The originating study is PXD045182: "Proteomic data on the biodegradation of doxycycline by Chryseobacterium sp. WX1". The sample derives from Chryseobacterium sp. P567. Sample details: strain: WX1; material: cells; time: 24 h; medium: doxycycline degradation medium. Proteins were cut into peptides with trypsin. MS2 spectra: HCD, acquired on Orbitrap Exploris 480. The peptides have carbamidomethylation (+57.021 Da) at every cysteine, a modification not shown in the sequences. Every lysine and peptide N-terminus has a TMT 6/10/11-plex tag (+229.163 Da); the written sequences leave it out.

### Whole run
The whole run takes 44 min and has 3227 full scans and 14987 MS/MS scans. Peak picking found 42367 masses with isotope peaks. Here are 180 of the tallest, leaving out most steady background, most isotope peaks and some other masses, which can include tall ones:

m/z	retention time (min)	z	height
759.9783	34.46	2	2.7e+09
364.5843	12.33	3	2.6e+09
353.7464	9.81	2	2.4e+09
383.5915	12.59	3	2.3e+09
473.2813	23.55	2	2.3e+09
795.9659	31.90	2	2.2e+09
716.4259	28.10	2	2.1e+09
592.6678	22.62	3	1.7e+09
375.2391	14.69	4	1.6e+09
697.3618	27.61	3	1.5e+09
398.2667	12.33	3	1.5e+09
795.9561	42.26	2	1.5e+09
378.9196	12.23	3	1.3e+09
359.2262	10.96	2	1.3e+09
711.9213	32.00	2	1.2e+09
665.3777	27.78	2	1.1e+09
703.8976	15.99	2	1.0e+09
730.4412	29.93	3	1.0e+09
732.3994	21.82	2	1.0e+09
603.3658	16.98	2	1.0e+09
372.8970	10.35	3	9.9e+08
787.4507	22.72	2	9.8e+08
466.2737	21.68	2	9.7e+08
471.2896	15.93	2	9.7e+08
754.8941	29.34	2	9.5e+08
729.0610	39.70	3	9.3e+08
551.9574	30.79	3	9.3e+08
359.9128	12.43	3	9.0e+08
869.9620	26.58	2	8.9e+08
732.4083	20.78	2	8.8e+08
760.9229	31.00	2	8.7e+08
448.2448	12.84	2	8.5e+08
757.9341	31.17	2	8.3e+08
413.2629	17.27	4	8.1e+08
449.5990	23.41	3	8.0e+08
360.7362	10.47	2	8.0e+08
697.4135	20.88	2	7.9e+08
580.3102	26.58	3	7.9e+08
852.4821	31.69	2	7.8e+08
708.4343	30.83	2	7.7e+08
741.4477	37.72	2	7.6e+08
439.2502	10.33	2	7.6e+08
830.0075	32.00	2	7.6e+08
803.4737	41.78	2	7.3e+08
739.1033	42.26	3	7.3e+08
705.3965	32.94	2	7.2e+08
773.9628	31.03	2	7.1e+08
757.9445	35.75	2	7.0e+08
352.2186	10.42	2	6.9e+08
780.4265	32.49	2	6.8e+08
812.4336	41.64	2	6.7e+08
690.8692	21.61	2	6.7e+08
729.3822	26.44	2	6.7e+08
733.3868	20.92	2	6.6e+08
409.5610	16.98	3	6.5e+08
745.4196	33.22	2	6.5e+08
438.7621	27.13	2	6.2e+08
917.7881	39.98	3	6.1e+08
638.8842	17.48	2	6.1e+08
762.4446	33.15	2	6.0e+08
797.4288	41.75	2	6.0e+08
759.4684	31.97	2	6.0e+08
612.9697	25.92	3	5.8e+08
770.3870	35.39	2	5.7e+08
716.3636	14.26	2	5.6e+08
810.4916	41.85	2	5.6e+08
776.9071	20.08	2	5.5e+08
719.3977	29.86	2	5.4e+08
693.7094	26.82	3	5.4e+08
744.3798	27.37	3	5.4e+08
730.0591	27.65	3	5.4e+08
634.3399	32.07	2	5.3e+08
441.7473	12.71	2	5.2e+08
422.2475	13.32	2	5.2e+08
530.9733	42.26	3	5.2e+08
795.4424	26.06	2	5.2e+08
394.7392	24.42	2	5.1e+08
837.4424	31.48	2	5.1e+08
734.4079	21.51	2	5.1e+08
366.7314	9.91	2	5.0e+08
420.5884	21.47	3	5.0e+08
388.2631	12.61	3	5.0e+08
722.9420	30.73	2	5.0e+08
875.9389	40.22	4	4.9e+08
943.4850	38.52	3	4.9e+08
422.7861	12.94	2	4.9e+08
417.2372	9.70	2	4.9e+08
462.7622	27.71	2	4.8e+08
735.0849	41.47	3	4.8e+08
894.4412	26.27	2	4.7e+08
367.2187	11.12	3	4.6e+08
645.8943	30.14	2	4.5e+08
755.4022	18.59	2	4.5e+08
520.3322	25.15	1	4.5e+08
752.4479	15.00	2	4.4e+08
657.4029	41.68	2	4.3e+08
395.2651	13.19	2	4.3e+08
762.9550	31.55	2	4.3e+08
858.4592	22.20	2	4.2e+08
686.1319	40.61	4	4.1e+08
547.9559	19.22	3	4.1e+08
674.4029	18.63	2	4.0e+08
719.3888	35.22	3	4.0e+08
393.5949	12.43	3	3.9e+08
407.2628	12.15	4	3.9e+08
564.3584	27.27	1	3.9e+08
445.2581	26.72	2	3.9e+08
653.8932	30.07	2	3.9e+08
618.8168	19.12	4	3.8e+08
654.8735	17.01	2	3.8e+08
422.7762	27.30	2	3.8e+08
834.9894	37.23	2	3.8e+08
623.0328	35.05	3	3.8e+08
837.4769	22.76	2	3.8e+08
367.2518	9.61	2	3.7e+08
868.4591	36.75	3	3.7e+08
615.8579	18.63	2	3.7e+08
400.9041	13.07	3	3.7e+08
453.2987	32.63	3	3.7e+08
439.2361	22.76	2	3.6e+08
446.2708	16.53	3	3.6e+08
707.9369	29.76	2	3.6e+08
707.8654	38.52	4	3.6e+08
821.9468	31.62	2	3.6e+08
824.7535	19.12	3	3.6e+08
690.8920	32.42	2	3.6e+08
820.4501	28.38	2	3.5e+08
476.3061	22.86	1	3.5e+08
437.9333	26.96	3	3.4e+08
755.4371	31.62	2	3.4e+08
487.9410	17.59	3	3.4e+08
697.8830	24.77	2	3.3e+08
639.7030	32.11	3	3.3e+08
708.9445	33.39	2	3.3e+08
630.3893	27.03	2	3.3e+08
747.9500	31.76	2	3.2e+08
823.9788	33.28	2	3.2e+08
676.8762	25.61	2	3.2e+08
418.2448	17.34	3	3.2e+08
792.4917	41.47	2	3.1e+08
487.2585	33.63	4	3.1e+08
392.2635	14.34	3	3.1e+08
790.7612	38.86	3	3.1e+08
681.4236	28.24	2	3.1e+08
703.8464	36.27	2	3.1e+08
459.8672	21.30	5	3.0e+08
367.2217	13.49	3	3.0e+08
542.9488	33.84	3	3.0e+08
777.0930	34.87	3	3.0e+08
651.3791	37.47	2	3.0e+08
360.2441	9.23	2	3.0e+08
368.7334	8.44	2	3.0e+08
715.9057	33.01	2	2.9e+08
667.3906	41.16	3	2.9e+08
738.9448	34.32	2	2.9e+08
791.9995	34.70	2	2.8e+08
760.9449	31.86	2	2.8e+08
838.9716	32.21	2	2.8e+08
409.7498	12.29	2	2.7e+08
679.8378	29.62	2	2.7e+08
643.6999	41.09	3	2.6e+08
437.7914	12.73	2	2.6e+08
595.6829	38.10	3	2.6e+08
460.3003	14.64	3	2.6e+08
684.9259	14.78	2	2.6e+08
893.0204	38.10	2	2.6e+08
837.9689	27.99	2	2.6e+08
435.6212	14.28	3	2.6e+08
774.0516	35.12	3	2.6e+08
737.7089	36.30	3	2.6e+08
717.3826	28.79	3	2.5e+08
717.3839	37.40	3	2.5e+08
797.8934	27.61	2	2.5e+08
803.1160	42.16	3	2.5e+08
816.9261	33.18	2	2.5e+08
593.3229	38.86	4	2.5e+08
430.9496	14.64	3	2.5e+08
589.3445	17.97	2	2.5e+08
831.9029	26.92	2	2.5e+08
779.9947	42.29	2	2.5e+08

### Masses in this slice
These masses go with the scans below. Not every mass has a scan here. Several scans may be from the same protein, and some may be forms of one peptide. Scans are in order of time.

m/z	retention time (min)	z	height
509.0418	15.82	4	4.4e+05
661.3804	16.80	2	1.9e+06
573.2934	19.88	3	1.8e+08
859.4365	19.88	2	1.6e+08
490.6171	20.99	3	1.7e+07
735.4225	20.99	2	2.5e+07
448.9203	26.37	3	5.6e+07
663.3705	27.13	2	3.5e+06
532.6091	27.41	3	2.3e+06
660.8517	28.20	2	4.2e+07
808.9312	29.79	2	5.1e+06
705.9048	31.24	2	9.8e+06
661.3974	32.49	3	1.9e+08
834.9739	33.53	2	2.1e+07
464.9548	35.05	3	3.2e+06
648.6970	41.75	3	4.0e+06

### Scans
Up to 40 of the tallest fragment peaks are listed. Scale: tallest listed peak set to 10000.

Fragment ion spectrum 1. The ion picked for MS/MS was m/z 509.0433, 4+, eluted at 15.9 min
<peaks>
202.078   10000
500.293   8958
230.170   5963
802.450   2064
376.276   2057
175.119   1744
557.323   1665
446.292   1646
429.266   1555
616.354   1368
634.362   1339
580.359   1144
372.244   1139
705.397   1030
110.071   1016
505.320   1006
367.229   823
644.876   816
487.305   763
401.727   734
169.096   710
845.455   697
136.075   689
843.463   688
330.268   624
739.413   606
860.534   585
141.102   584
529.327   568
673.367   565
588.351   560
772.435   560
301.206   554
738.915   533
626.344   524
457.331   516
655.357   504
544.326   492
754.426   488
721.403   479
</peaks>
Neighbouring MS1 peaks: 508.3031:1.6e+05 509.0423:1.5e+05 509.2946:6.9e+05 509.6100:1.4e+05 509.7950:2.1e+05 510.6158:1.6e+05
Explained peaks: cleaved tag at 230.17, y5 at 802.45, y1 at 376.28, b4 at 557.32, b3 at 429.27, b8^2 at 616.35, y3 at 634.36, y6^2 at 580.36, b2 at 372.24, y4 at 705.40, y2 at 505.32, y7^2 at 644.88, y2-18 at 487.31, y5^2 at 401.73, y9^2 iso1 at 739.41, a4 at 529.33, int(TEK) at 588.35, b1 at 301.21, y9^2 at 738.92, b5-18 at 626.34
Peptide: AAGQSTEKPAEQ(deam)K
Estimated probability: 99%
From: Dihydrolipoamide acetyltransferase component of pyruvate dehydrogenase complex (EU348_21620, A0A411DTF4, Chryseobacterium indologenes)

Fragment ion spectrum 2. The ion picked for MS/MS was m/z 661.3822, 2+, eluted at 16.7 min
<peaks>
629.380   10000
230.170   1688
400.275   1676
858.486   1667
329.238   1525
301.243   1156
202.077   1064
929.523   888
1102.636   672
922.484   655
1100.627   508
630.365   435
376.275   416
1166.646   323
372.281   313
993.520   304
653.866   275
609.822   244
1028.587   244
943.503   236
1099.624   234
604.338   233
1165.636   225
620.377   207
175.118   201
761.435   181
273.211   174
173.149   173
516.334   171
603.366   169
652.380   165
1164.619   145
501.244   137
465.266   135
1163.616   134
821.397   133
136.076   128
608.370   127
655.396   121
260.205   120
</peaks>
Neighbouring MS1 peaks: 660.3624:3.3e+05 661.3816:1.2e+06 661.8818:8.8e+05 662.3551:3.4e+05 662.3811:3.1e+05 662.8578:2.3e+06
Explained peaks: p-64^2 at 629.38, cleaved tag at 230.17, b2 at 400.28, y7-64 at 858.49, b1 at 329.24, a1 at 301.24, y8-64 at 929.52, y7 at 922.48, y1 at 376.28, a2 at 372.28, y8 at 993.52, y6-64 at 761.44, y3-64 at 516.33, y4-64 at 603.37, p-18^2 at 652.38, b5 at 655.40
Peptide: VAPGTSGM(ox)K
Estimated probability: 65%
From: Protein BatD (EU348_03840, A0A411DIY3, Chryseobacterium indologenes), if the peptide is right

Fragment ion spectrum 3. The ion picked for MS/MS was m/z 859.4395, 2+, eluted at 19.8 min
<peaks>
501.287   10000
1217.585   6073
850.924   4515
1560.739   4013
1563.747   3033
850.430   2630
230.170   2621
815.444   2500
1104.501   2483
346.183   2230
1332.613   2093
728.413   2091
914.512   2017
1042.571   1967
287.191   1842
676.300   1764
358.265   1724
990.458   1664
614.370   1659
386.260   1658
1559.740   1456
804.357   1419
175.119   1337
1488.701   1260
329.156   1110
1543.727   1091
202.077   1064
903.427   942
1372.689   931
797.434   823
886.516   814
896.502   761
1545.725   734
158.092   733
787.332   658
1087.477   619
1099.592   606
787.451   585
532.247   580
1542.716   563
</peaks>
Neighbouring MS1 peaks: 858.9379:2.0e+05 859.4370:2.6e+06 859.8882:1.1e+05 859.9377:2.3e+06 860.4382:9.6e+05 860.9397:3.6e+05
Explained peaks: b3 at 501.29, y12 at 1217.59, p-17^2 at 850.92, p-18^2 at 850.43, cleaved tag at 230.17, b6 at 815.44, y11 at 1104.50, y3 at 346.18, y13 at 1332.61, b5 at 728.41, b7 at 914.51, b8 at 1042.57, b1 at 287.19, y7 at 676.30, a2 at 358.27, y10 at 990.46, b4 at 614.37, b2 at 386.26, y8 at 804.36, y1 at 175.12, y3-17 at 329.16, y9 at 903.43, b12 at 1372.69, b6-18 at 797.43, a7 at 886.52, b7-18 at 896.50, y1-17 at 158.09, y8-17 at 787.33, y11-17 at 1087.48, b9 at 1099.59, a6 at 787.45, y5 at 532.25
Peptide: GVDINSVQGSGENGR
Estimated probability: 99%
From: Dihydrolipoamide acetyltransferase component of pyruvate dehydrogenase complex (EU348_21620, A0A411DTF4, Chryseobacterium indologenes)

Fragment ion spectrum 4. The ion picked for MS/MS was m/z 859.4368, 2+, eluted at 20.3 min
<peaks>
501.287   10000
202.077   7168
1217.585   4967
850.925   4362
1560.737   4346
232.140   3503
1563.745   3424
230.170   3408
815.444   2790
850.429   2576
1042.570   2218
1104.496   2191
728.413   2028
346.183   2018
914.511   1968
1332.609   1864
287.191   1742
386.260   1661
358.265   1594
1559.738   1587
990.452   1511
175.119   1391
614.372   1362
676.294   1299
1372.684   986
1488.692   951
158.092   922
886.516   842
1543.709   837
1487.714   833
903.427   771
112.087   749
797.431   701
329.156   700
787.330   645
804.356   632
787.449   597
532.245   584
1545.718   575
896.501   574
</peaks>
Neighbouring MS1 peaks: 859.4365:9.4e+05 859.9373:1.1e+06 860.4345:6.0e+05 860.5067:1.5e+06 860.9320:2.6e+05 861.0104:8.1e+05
The same precursor as scan 3. Shared peaks include that scan's y5, y7, y8, y9, y10, y11, y12 and y13.
Explained peaks: b3 at 501.29, y12 at 1217.59, p-17^2 at 850.93, y2 at 232.14, cleaved tag at 230.17, b6 at 815.44, p-18^2 at 850.43, b8 at 1042.57, y11 at 1104.50, b5 at 728.41, y3 at 346.18, b7 at 914.51, y13 at 1332.61, b1 at 287.19, b2 at 386.26, a2 at 358.27, y10 at 990.45, y1 at 175.12, b4 at 614.37, y7 at 676.29, b12 at 1372.68, y1-17 at 158.09, a7 at 886.52, y9 at 903.43, imm(R-17) at 112.09, b6-18 at 797.43, y3-17 at 329.16, y8-17 at 787.33, y8 at 804.36, a6 at 787.45, y5 at 532.25, b7-18 at 896.50
Peptide: GVDINSVQGSGENGR
Estimated probability: 99%
From: Dihydrolipoamide acetyltransferase component of pyruvate dehydrogenase complex (EU348_21620, A0A411DTF4, Chryseobacterium indologenes)

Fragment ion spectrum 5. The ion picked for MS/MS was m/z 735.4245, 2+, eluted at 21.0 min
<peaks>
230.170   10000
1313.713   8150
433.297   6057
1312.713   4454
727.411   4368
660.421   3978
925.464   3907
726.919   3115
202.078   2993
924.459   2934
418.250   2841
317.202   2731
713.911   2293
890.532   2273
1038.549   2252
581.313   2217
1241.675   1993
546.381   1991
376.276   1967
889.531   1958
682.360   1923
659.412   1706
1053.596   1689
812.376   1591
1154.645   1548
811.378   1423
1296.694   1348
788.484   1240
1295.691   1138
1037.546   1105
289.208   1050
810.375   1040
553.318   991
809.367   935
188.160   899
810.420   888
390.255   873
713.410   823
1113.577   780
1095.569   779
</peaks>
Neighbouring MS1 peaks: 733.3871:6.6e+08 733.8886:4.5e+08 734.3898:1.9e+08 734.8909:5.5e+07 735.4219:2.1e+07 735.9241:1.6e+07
Explained peaks: cleaved tag at 230.17, y2 at 433.30, y4 at 660.42, b6 at 924.46, b2 at 418.25, b1 at 317.20, b3 at 581.31, y3 at 546.38, y1 at 376.28, y6 at 889.53, b4 at 682.36, y5 at 788.48, b7 at 1037.55, a1 at 289.21, a3 at 553.32, b5 at 810.42, a2 at 390.26
Peptide: STYTQNIGK
Estimated probability: 99%
From: Porin (EU348_17220, A0A411DR30, Chryseobacterium indologenes)

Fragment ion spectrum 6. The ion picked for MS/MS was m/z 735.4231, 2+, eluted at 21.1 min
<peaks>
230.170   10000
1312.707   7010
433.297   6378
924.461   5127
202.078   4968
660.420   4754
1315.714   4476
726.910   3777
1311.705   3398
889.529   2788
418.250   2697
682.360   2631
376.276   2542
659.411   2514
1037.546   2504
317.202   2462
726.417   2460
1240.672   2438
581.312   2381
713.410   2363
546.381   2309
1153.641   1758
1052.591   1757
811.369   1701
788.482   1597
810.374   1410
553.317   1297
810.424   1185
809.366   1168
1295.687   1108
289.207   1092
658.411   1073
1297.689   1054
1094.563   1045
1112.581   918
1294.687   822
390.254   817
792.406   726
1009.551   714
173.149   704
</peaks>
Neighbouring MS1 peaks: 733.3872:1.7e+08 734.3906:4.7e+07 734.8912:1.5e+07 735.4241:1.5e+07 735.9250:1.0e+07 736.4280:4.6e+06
Same precursor as scan 5 and at about the same time. Shared peaks include that scan's b6, b7, y1, y2, y3, y4, y5 and y6.
Explained peaks: cleaved tag at 230.17, y2 at 433.30, b6 at 924.46, y4 at 660.42, p-17^2 at 726.91, y6 at 889.53, b2 at 418.25, b4 at 682.36, y1 at 376.28, b7 at 1037.55, b1 at 317.20, p-18^2 at 726.42, b3 at 581.31, y3 at 546.38, y8 at 1153.64, y7 at 1052.59, y5 at 788.48, a3 at 553.32, b5 at 810.42, a1 at 289.21, b8 at 1094.56, a2 at 390.25, b5-18 at 792.41, a7 at 1009.55
Peptide: STYTQNIGK
Estimated probability: 99%
From: Porin (EU348_17220, A0A411DR30, Chryseobacterium indologenes)

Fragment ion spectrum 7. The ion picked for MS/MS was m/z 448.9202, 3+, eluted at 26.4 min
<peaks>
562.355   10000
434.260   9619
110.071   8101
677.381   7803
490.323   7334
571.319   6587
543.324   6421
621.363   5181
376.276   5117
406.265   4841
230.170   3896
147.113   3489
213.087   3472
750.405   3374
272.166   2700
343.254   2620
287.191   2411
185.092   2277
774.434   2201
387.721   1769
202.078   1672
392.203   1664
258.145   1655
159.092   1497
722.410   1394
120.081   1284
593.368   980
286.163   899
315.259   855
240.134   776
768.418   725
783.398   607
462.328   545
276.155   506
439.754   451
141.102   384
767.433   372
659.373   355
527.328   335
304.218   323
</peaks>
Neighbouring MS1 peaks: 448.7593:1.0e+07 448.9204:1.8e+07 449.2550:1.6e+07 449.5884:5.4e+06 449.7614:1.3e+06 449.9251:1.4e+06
Explained peaks: y2 at 562.36, b2 at 434.26, imm(H) at 110.07, y3 at 677.38, b3 at 571.32, a3 at 543.32, y1 at 376.28, a2 at 406.27, cleaved tag at 230.17, int(PD) at 213.09, b1 at 287.19, int(PD-28) at 185.09, y4 at 774.43, y4^2 at 387.72, b5^2 at 392.20, imm(W) at 159.09, imm(F) at 120.08, b3^2 at 286.16, b5 at 783.40, y3-18 at 659.37
Peptide: GFHPDWK
Estimated probability: 99%
From: 1,4-alpha-glucan branching enzyme GlgB (glgB, A0AAJ1VKG0, Chryseobacterium gambrini)

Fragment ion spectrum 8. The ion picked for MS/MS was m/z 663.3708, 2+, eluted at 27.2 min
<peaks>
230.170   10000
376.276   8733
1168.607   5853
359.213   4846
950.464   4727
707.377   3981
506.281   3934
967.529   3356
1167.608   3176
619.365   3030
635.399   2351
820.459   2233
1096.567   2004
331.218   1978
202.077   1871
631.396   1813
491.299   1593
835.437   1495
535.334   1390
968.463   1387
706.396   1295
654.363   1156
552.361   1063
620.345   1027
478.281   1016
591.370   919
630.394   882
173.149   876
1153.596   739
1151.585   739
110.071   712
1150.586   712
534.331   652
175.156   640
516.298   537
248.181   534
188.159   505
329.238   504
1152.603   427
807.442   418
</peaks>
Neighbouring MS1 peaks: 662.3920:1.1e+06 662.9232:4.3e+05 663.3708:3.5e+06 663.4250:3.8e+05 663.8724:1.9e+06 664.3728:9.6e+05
Explained peaks: cleaved tag at 230.17, y1 at 376.28, b1 at 359.21, b6 at 950.46, y4 at 707.38, b2 at 506.28, y6 at 967.53, b3 at 619.37, y5 at 820.46, a1 at 331.22, y2 at 491.30, b5 at 835.44, b4 at 706.40, p-18^2 at 654.36, y3 at 620.35, a2 at 478.28, a3 at 591.37, a5 at 807.44
Peptide: EFLSEDK
Estimated probability: 90%
From: Ammonium transporter (EU348_16185, A0A411DQI9, Chryseobacterium indologenes)

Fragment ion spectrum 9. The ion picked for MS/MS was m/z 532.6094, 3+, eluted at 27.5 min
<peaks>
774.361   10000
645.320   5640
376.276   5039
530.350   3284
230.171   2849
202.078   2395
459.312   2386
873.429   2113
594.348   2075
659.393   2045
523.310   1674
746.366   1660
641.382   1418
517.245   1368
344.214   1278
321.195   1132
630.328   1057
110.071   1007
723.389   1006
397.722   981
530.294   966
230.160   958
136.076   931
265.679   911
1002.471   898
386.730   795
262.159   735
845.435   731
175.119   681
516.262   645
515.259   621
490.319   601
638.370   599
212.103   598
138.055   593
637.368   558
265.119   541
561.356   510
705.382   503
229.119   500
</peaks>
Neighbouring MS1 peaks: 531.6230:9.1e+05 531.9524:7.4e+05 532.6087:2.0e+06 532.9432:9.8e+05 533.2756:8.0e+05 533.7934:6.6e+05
Explained peaks: b4 at 774.36, b3 at 645.32, y1 at 376.28, y3-64 at 530.35, cleaved tag at 230.17, y2-64 at 459.31, b5 at 873.43, y3 at 594.35, y4-64 at 659.39, y2 at 523.31, a4 at 746.37, b1 at 344.21, y4 at 723.39, b2 at 530.29, y2-64^2 at 230.16, b6 at 1002.47, y2^2 at 262.16, a5 at 845.44, y4-18 at 705.38, int(EV) at 229.12
Peptide: NWDEVEAM(ox)K
Estimated probability: 99%
From: SDR family oxidoreductase (EU348_19915, A0A411DSG8, Chryseobacterium indologenes)

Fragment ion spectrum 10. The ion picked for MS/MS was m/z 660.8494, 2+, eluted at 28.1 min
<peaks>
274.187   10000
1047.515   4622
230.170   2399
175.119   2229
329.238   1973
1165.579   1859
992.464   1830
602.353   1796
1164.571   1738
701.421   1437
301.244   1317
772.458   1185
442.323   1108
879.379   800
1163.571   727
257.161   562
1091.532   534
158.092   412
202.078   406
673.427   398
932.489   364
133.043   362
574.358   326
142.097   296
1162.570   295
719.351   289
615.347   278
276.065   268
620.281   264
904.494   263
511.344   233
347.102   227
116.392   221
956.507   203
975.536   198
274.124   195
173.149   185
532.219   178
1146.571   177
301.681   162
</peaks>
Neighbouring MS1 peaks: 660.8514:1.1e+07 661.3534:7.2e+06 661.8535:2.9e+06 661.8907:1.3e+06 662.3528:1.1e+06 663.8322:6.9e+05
Explained peaks: y2 at 274.19, b7 at 1047.52, cleaved tag at 230.17, y1 at 175.12, b1 at 329.24, y8 at 992.46, b3 at 602.35, b4 at 701.42, a1 at 301.24, b5 at 772.46, b2 at 442.32, y7 at 879.38, y2-17 at 257.16, y1-17 at 158.09, a4 at 673.43, b6 at 932.49, imm(C(cam)) at 133.04, a3 at 574.36, y6 at 719.35, int(CD) at 276.07, y5 at 620.28, a6 at 904.49, int(ACD) at 347.10, int(LC) at 274.12, y4-17 at 532.22
Peptide: VLCVACDVR
Estimated probability: 99%
From: SDR family oxidoreductase (EU348_19915, A0A411DSG8, Chryseobacterium indologenes)

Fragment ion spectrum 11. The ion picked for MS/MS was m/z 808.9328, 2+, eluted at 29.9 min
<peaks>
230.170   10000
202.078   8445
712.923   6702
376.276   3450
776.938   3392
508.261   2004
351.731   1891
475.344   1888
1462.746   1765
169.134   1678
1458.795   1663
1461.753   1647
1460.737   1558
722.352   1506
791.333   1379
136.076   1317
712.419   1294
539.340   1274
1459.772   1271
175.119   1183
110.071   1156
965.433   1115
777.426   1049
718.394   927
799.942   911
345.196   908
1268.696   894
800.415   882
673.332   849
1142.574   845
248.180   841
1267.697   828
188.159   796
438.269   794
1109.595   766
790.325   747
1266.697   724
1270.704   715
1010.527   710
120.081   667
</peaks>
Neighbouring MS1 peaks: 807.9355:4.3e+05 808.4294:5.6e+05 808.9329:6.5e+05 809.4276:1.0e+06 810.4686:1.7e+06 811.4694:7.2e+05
Explained peaks: cleaved tag at 230.17, b2 at 508.26, b4 at 722.35, imm(Y) at 136.08, y2 at 539.34, b6 at 965.43, b8^2 at 718.39, p-17^2 at 800.42, y7 at 1109.60, y6 at 1010.53
Peptide: YDVDENIKY
Estimated probability: 65%
Alternative assignments: YDVDENLKY 35%
The I/L forms fit the peaks equally well.
From: DinB family protein (EU348_09760, A0A411DM56, Chryseobacterium indologenes)

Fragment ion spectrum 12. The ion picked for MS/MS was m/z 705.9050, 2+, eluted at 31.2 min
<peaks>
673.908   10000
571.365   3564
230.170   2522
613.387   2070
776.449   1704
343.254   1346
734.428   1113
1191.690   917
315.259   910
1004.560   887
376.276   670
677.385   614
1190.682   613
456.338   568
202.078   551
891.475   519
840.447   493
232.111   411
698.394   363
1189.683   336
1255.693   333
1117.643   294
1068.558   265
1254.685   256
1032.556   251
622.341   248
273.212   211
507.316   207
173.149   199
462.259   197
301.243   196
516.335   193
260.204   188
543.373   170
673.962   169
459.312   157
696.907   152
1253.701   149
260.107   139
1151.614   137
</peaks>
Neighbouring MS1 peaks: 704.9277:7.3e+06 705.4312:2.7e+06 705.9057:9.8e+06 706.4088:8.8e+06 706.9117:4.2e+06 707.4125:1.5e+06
Explained peaks: p-64^2 at 673.91, b3 at 571.37, cleaved tag at 230.17, y4-64 at 613.39, y5-64 at 776.45, b1 at 343.25, b4 at 734.43, a1 at 315.26, y7-64 at 1004.56, y1 at 376.28, y4 at 677.39, b2 at 456.34, y6-64 at 891.48, y5 at 840.45, y7 at 1068.56, y3-64 at 516.34, a3 at 543.37, y2-64 at 459.31, p-18^2 at 696.91
Peptide: ILDYPGM(ox)K
Estimated probability: 90%
Alternative assignments: ILDYP(ox)GMK 10%
The doubt is over which residue is modified.
From: DinB family protein (EU348_09760, A0A411DM56, Chryseobacterium indologenes)

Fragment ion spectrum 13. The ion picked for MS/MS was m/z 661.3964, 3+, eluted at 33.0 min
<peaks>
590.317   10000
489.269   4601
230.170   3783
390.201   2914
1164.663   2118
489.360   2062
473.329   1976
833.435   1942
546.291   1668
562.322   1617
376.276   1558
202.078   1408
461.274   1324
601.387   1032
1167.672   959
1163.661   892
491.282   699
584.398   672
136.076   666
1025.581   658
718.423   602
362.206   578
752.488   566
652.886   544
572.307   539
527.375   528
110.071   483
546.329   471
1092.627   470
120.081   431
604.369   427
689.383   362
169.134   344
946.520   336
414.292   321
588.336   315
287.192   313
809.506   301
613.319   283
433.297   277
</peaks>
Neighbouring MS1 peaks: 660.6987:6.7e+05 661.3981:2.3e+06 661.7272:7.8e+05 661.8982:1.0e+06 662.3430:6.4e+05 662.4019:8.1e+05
Explained peaks: cleaved tag at 230.17, y2 at 473.33, y1 at 376.28, y4 at 601.39, b4 at 584.40, b9 at 1025.58, b6 at 752.49, b3 at 527.38, b2 at 414.29, b7 at 809.51
Peptide: AIIGPAGTDVSAVGAPK
Estimated probability: 90%
From: Dihydrolipoamide acetyltransferase component of pyruvate dehydrogenase complex (EU348_21620, A0A411DTF4, Chryseobacterium indologenes)

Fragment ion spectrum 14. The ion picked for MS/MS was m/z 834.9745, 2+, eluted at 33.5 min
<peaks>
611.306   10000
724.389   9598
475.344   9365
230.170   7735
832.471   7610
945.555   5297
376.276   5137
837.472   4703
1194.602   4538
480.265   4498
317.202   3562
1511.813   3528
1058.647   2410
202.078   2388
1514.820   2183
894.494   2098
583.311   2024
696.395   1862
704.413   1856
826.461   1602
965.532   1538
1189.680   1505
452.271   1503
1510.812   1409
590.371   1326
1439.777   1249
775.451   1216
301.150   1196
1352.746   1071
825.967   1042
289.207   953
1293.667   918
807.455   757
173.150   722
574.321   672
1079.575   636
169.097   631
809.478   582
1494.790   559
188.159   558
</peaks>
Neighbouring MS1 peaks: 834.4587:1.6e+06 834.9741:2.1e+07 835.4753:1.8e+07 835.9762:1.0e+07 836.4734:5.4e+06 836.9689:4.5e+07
Explained peaks: b3 at 611.31, b4 at 724.39, y2 at 475.34, cleaved tag at 230.17, y6 at 832.47, y7 at 945.56, y1 at 376.28, b5 at 837.47, b9 at 1194.60, b2 at 480.27, b1 at 317.20, y8 at 1058.65, b6 at 894.49, a3 at 583.31, a4 at 696.40, y4 at 704.41, p-17^2 at 826.46, b7 at 965.53, y9 at 1189.68, a2 at 452.27, y3 at 590.37, y5 at 775.45, y10 at 1352.75, p-18^2 at 825.97, a1 at 289.21, b10 at 1293.67, b8 at 1079.58, a5 at 809.48
Peptide: SYMIIGANDVK
Estimated probability: 99%
From: Porin (EU348_17220, A0A411DR30, Chryseobacterium indologenes)

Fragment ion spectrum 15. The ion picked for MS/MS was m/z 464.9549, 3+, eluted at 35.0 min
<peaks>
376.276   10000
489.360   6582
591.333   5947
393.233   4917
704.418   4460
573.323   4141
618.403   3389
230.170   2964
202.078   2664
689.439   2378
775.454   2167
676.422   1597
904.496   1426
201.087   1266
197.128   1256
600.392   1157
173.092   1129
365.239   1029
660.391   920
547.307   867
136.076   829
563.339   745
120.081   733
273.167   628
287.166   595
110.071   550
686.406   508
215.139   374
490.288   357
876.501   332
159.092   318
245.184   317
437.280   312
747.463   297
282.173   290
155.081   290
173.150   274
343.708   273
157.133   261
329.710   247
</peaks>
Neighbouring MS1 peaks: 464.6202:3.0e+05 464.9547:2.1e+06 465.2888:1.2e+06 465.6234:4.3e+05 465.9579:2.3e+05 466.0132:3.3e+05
Explained peaks: y1 at 376.28, y2 at 489.36, b3 at 591.33, b1 at 393.23, b4 at 704.42, b3-18 at 573.32, y3 at 618.40, cleaved tag at 230.17, y4 at 689.44, b5 at 775.45, a4 at 676.42, b6 at 904.50, int(AE) at 201.09, int(TL-18) at 197.13, y3-18 at 600.39, int(AE-28) at 173.09, a1 at 365.24, imm(Y) at 136.08, a3 at 563.34, b4-18 at 686.41, int(TL) at 215.14, b2 at 490.29, a6 at 876.50, y2^2 at 245.18, a5 at 747.46
Peptide: YPTLAELK
Estimated probability: 99%
From: DinB family protein (EU348_09760, A0A411DM56, Chryseobacterium indologenes)

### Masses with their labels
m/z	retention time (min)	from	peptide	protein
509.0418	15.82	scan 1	AAGQSTEKPAEQ(deam)K	Dihydrolipoamide acetyltransferase component of pyruvate dehydrogenase complex (A0A411DTF4)
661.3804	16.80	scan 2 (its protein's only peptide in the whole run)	VAPGTSGM(ox)K (uncertain)	Protein BatD (A0A411DIY3), if the peptide is right (rests on one peptide)
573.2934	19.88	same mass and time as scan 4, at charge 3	GVDINSVQGSGENGR	Dihydrolipoamide acetyltransferase component of pyruvate dehydrogenase complex (A0A411DTF4)
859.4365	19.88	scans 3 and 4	GVDINSVQGSGENGR	Dihydrolipoamide acetyltransferase component of pyruvate dehydrogenase complex (A0A411DTF4)
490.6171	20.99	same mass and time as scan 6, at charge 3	STYTQNIGK	Porin (A0A411DR30)
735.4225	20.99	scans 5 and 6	STYTQNIGK	Porin (A0A411DR30)
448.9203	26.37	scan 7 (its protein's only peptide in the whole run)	GFHPDWK	glgB (rests on one peptide)
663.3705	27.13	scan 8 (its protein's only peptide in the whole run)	EFLSEDK	Ammonium transporter (A0A411DQI9) (rests on one peptide)
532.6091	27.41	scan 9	NWDEVEAM(ox)K	SDR family oxidoreductase (A0A411DSG8)
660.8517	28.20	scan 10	VLCVACDVR	SDR family oxidoreductase (A0A411DSG8)
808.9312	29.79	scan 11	YDVDENIKY (I or L uncertain)	DinB family protein (A0A411DM56)
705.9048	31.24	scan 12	ILDYPGM(ox)K (site uncertain)	DinB family protein (A0A411DM56)
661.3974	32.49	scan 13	AIIGPAGTDVSAVGAPK	Dihydrolipoamide acetyltransferase component of pyruvate dehydrogenase complex (A0A411DTF4)
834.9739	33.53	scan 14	SYMIIGANDVK	Porin (A0A411DR30)
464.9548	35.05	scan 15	YPTLAELK	DinB family protein (A0A411DM56)
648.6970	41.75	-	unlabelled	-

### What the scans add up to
- Scans 1, 3, 4 and 13: 3 peptides of Dihydrolipoamide acetyltransferase component of pyruvate dehydrogenase complex (EU348_21620, A0A411DTF4, Chryseobacterium indologenes). These scans cover residues 194-223 and 258-272 of its 531 residues.
- Scans 5, 6 and 14: 2 peptides of Porin (EU348_17220, A0A411DR30, Chryseobacterium indologenes). These scans cover residues 121-131 and 156-164 of its 645 residues.
- Scans 9 and 10: 2 peptides of SDR family oxidoreductase (EU348_19915, A0A411DSG8, Chryseobacterium indologenes). These scans cover residues 68-85 of its 293 residues.
- Scans 11, 12 and 15: 3 peptides of DinB family protein (EU348_09760, A0A411DM56, Chryseobacterium indologenes). These scans cover residues 88-95 and 158-174 of its 174 residues.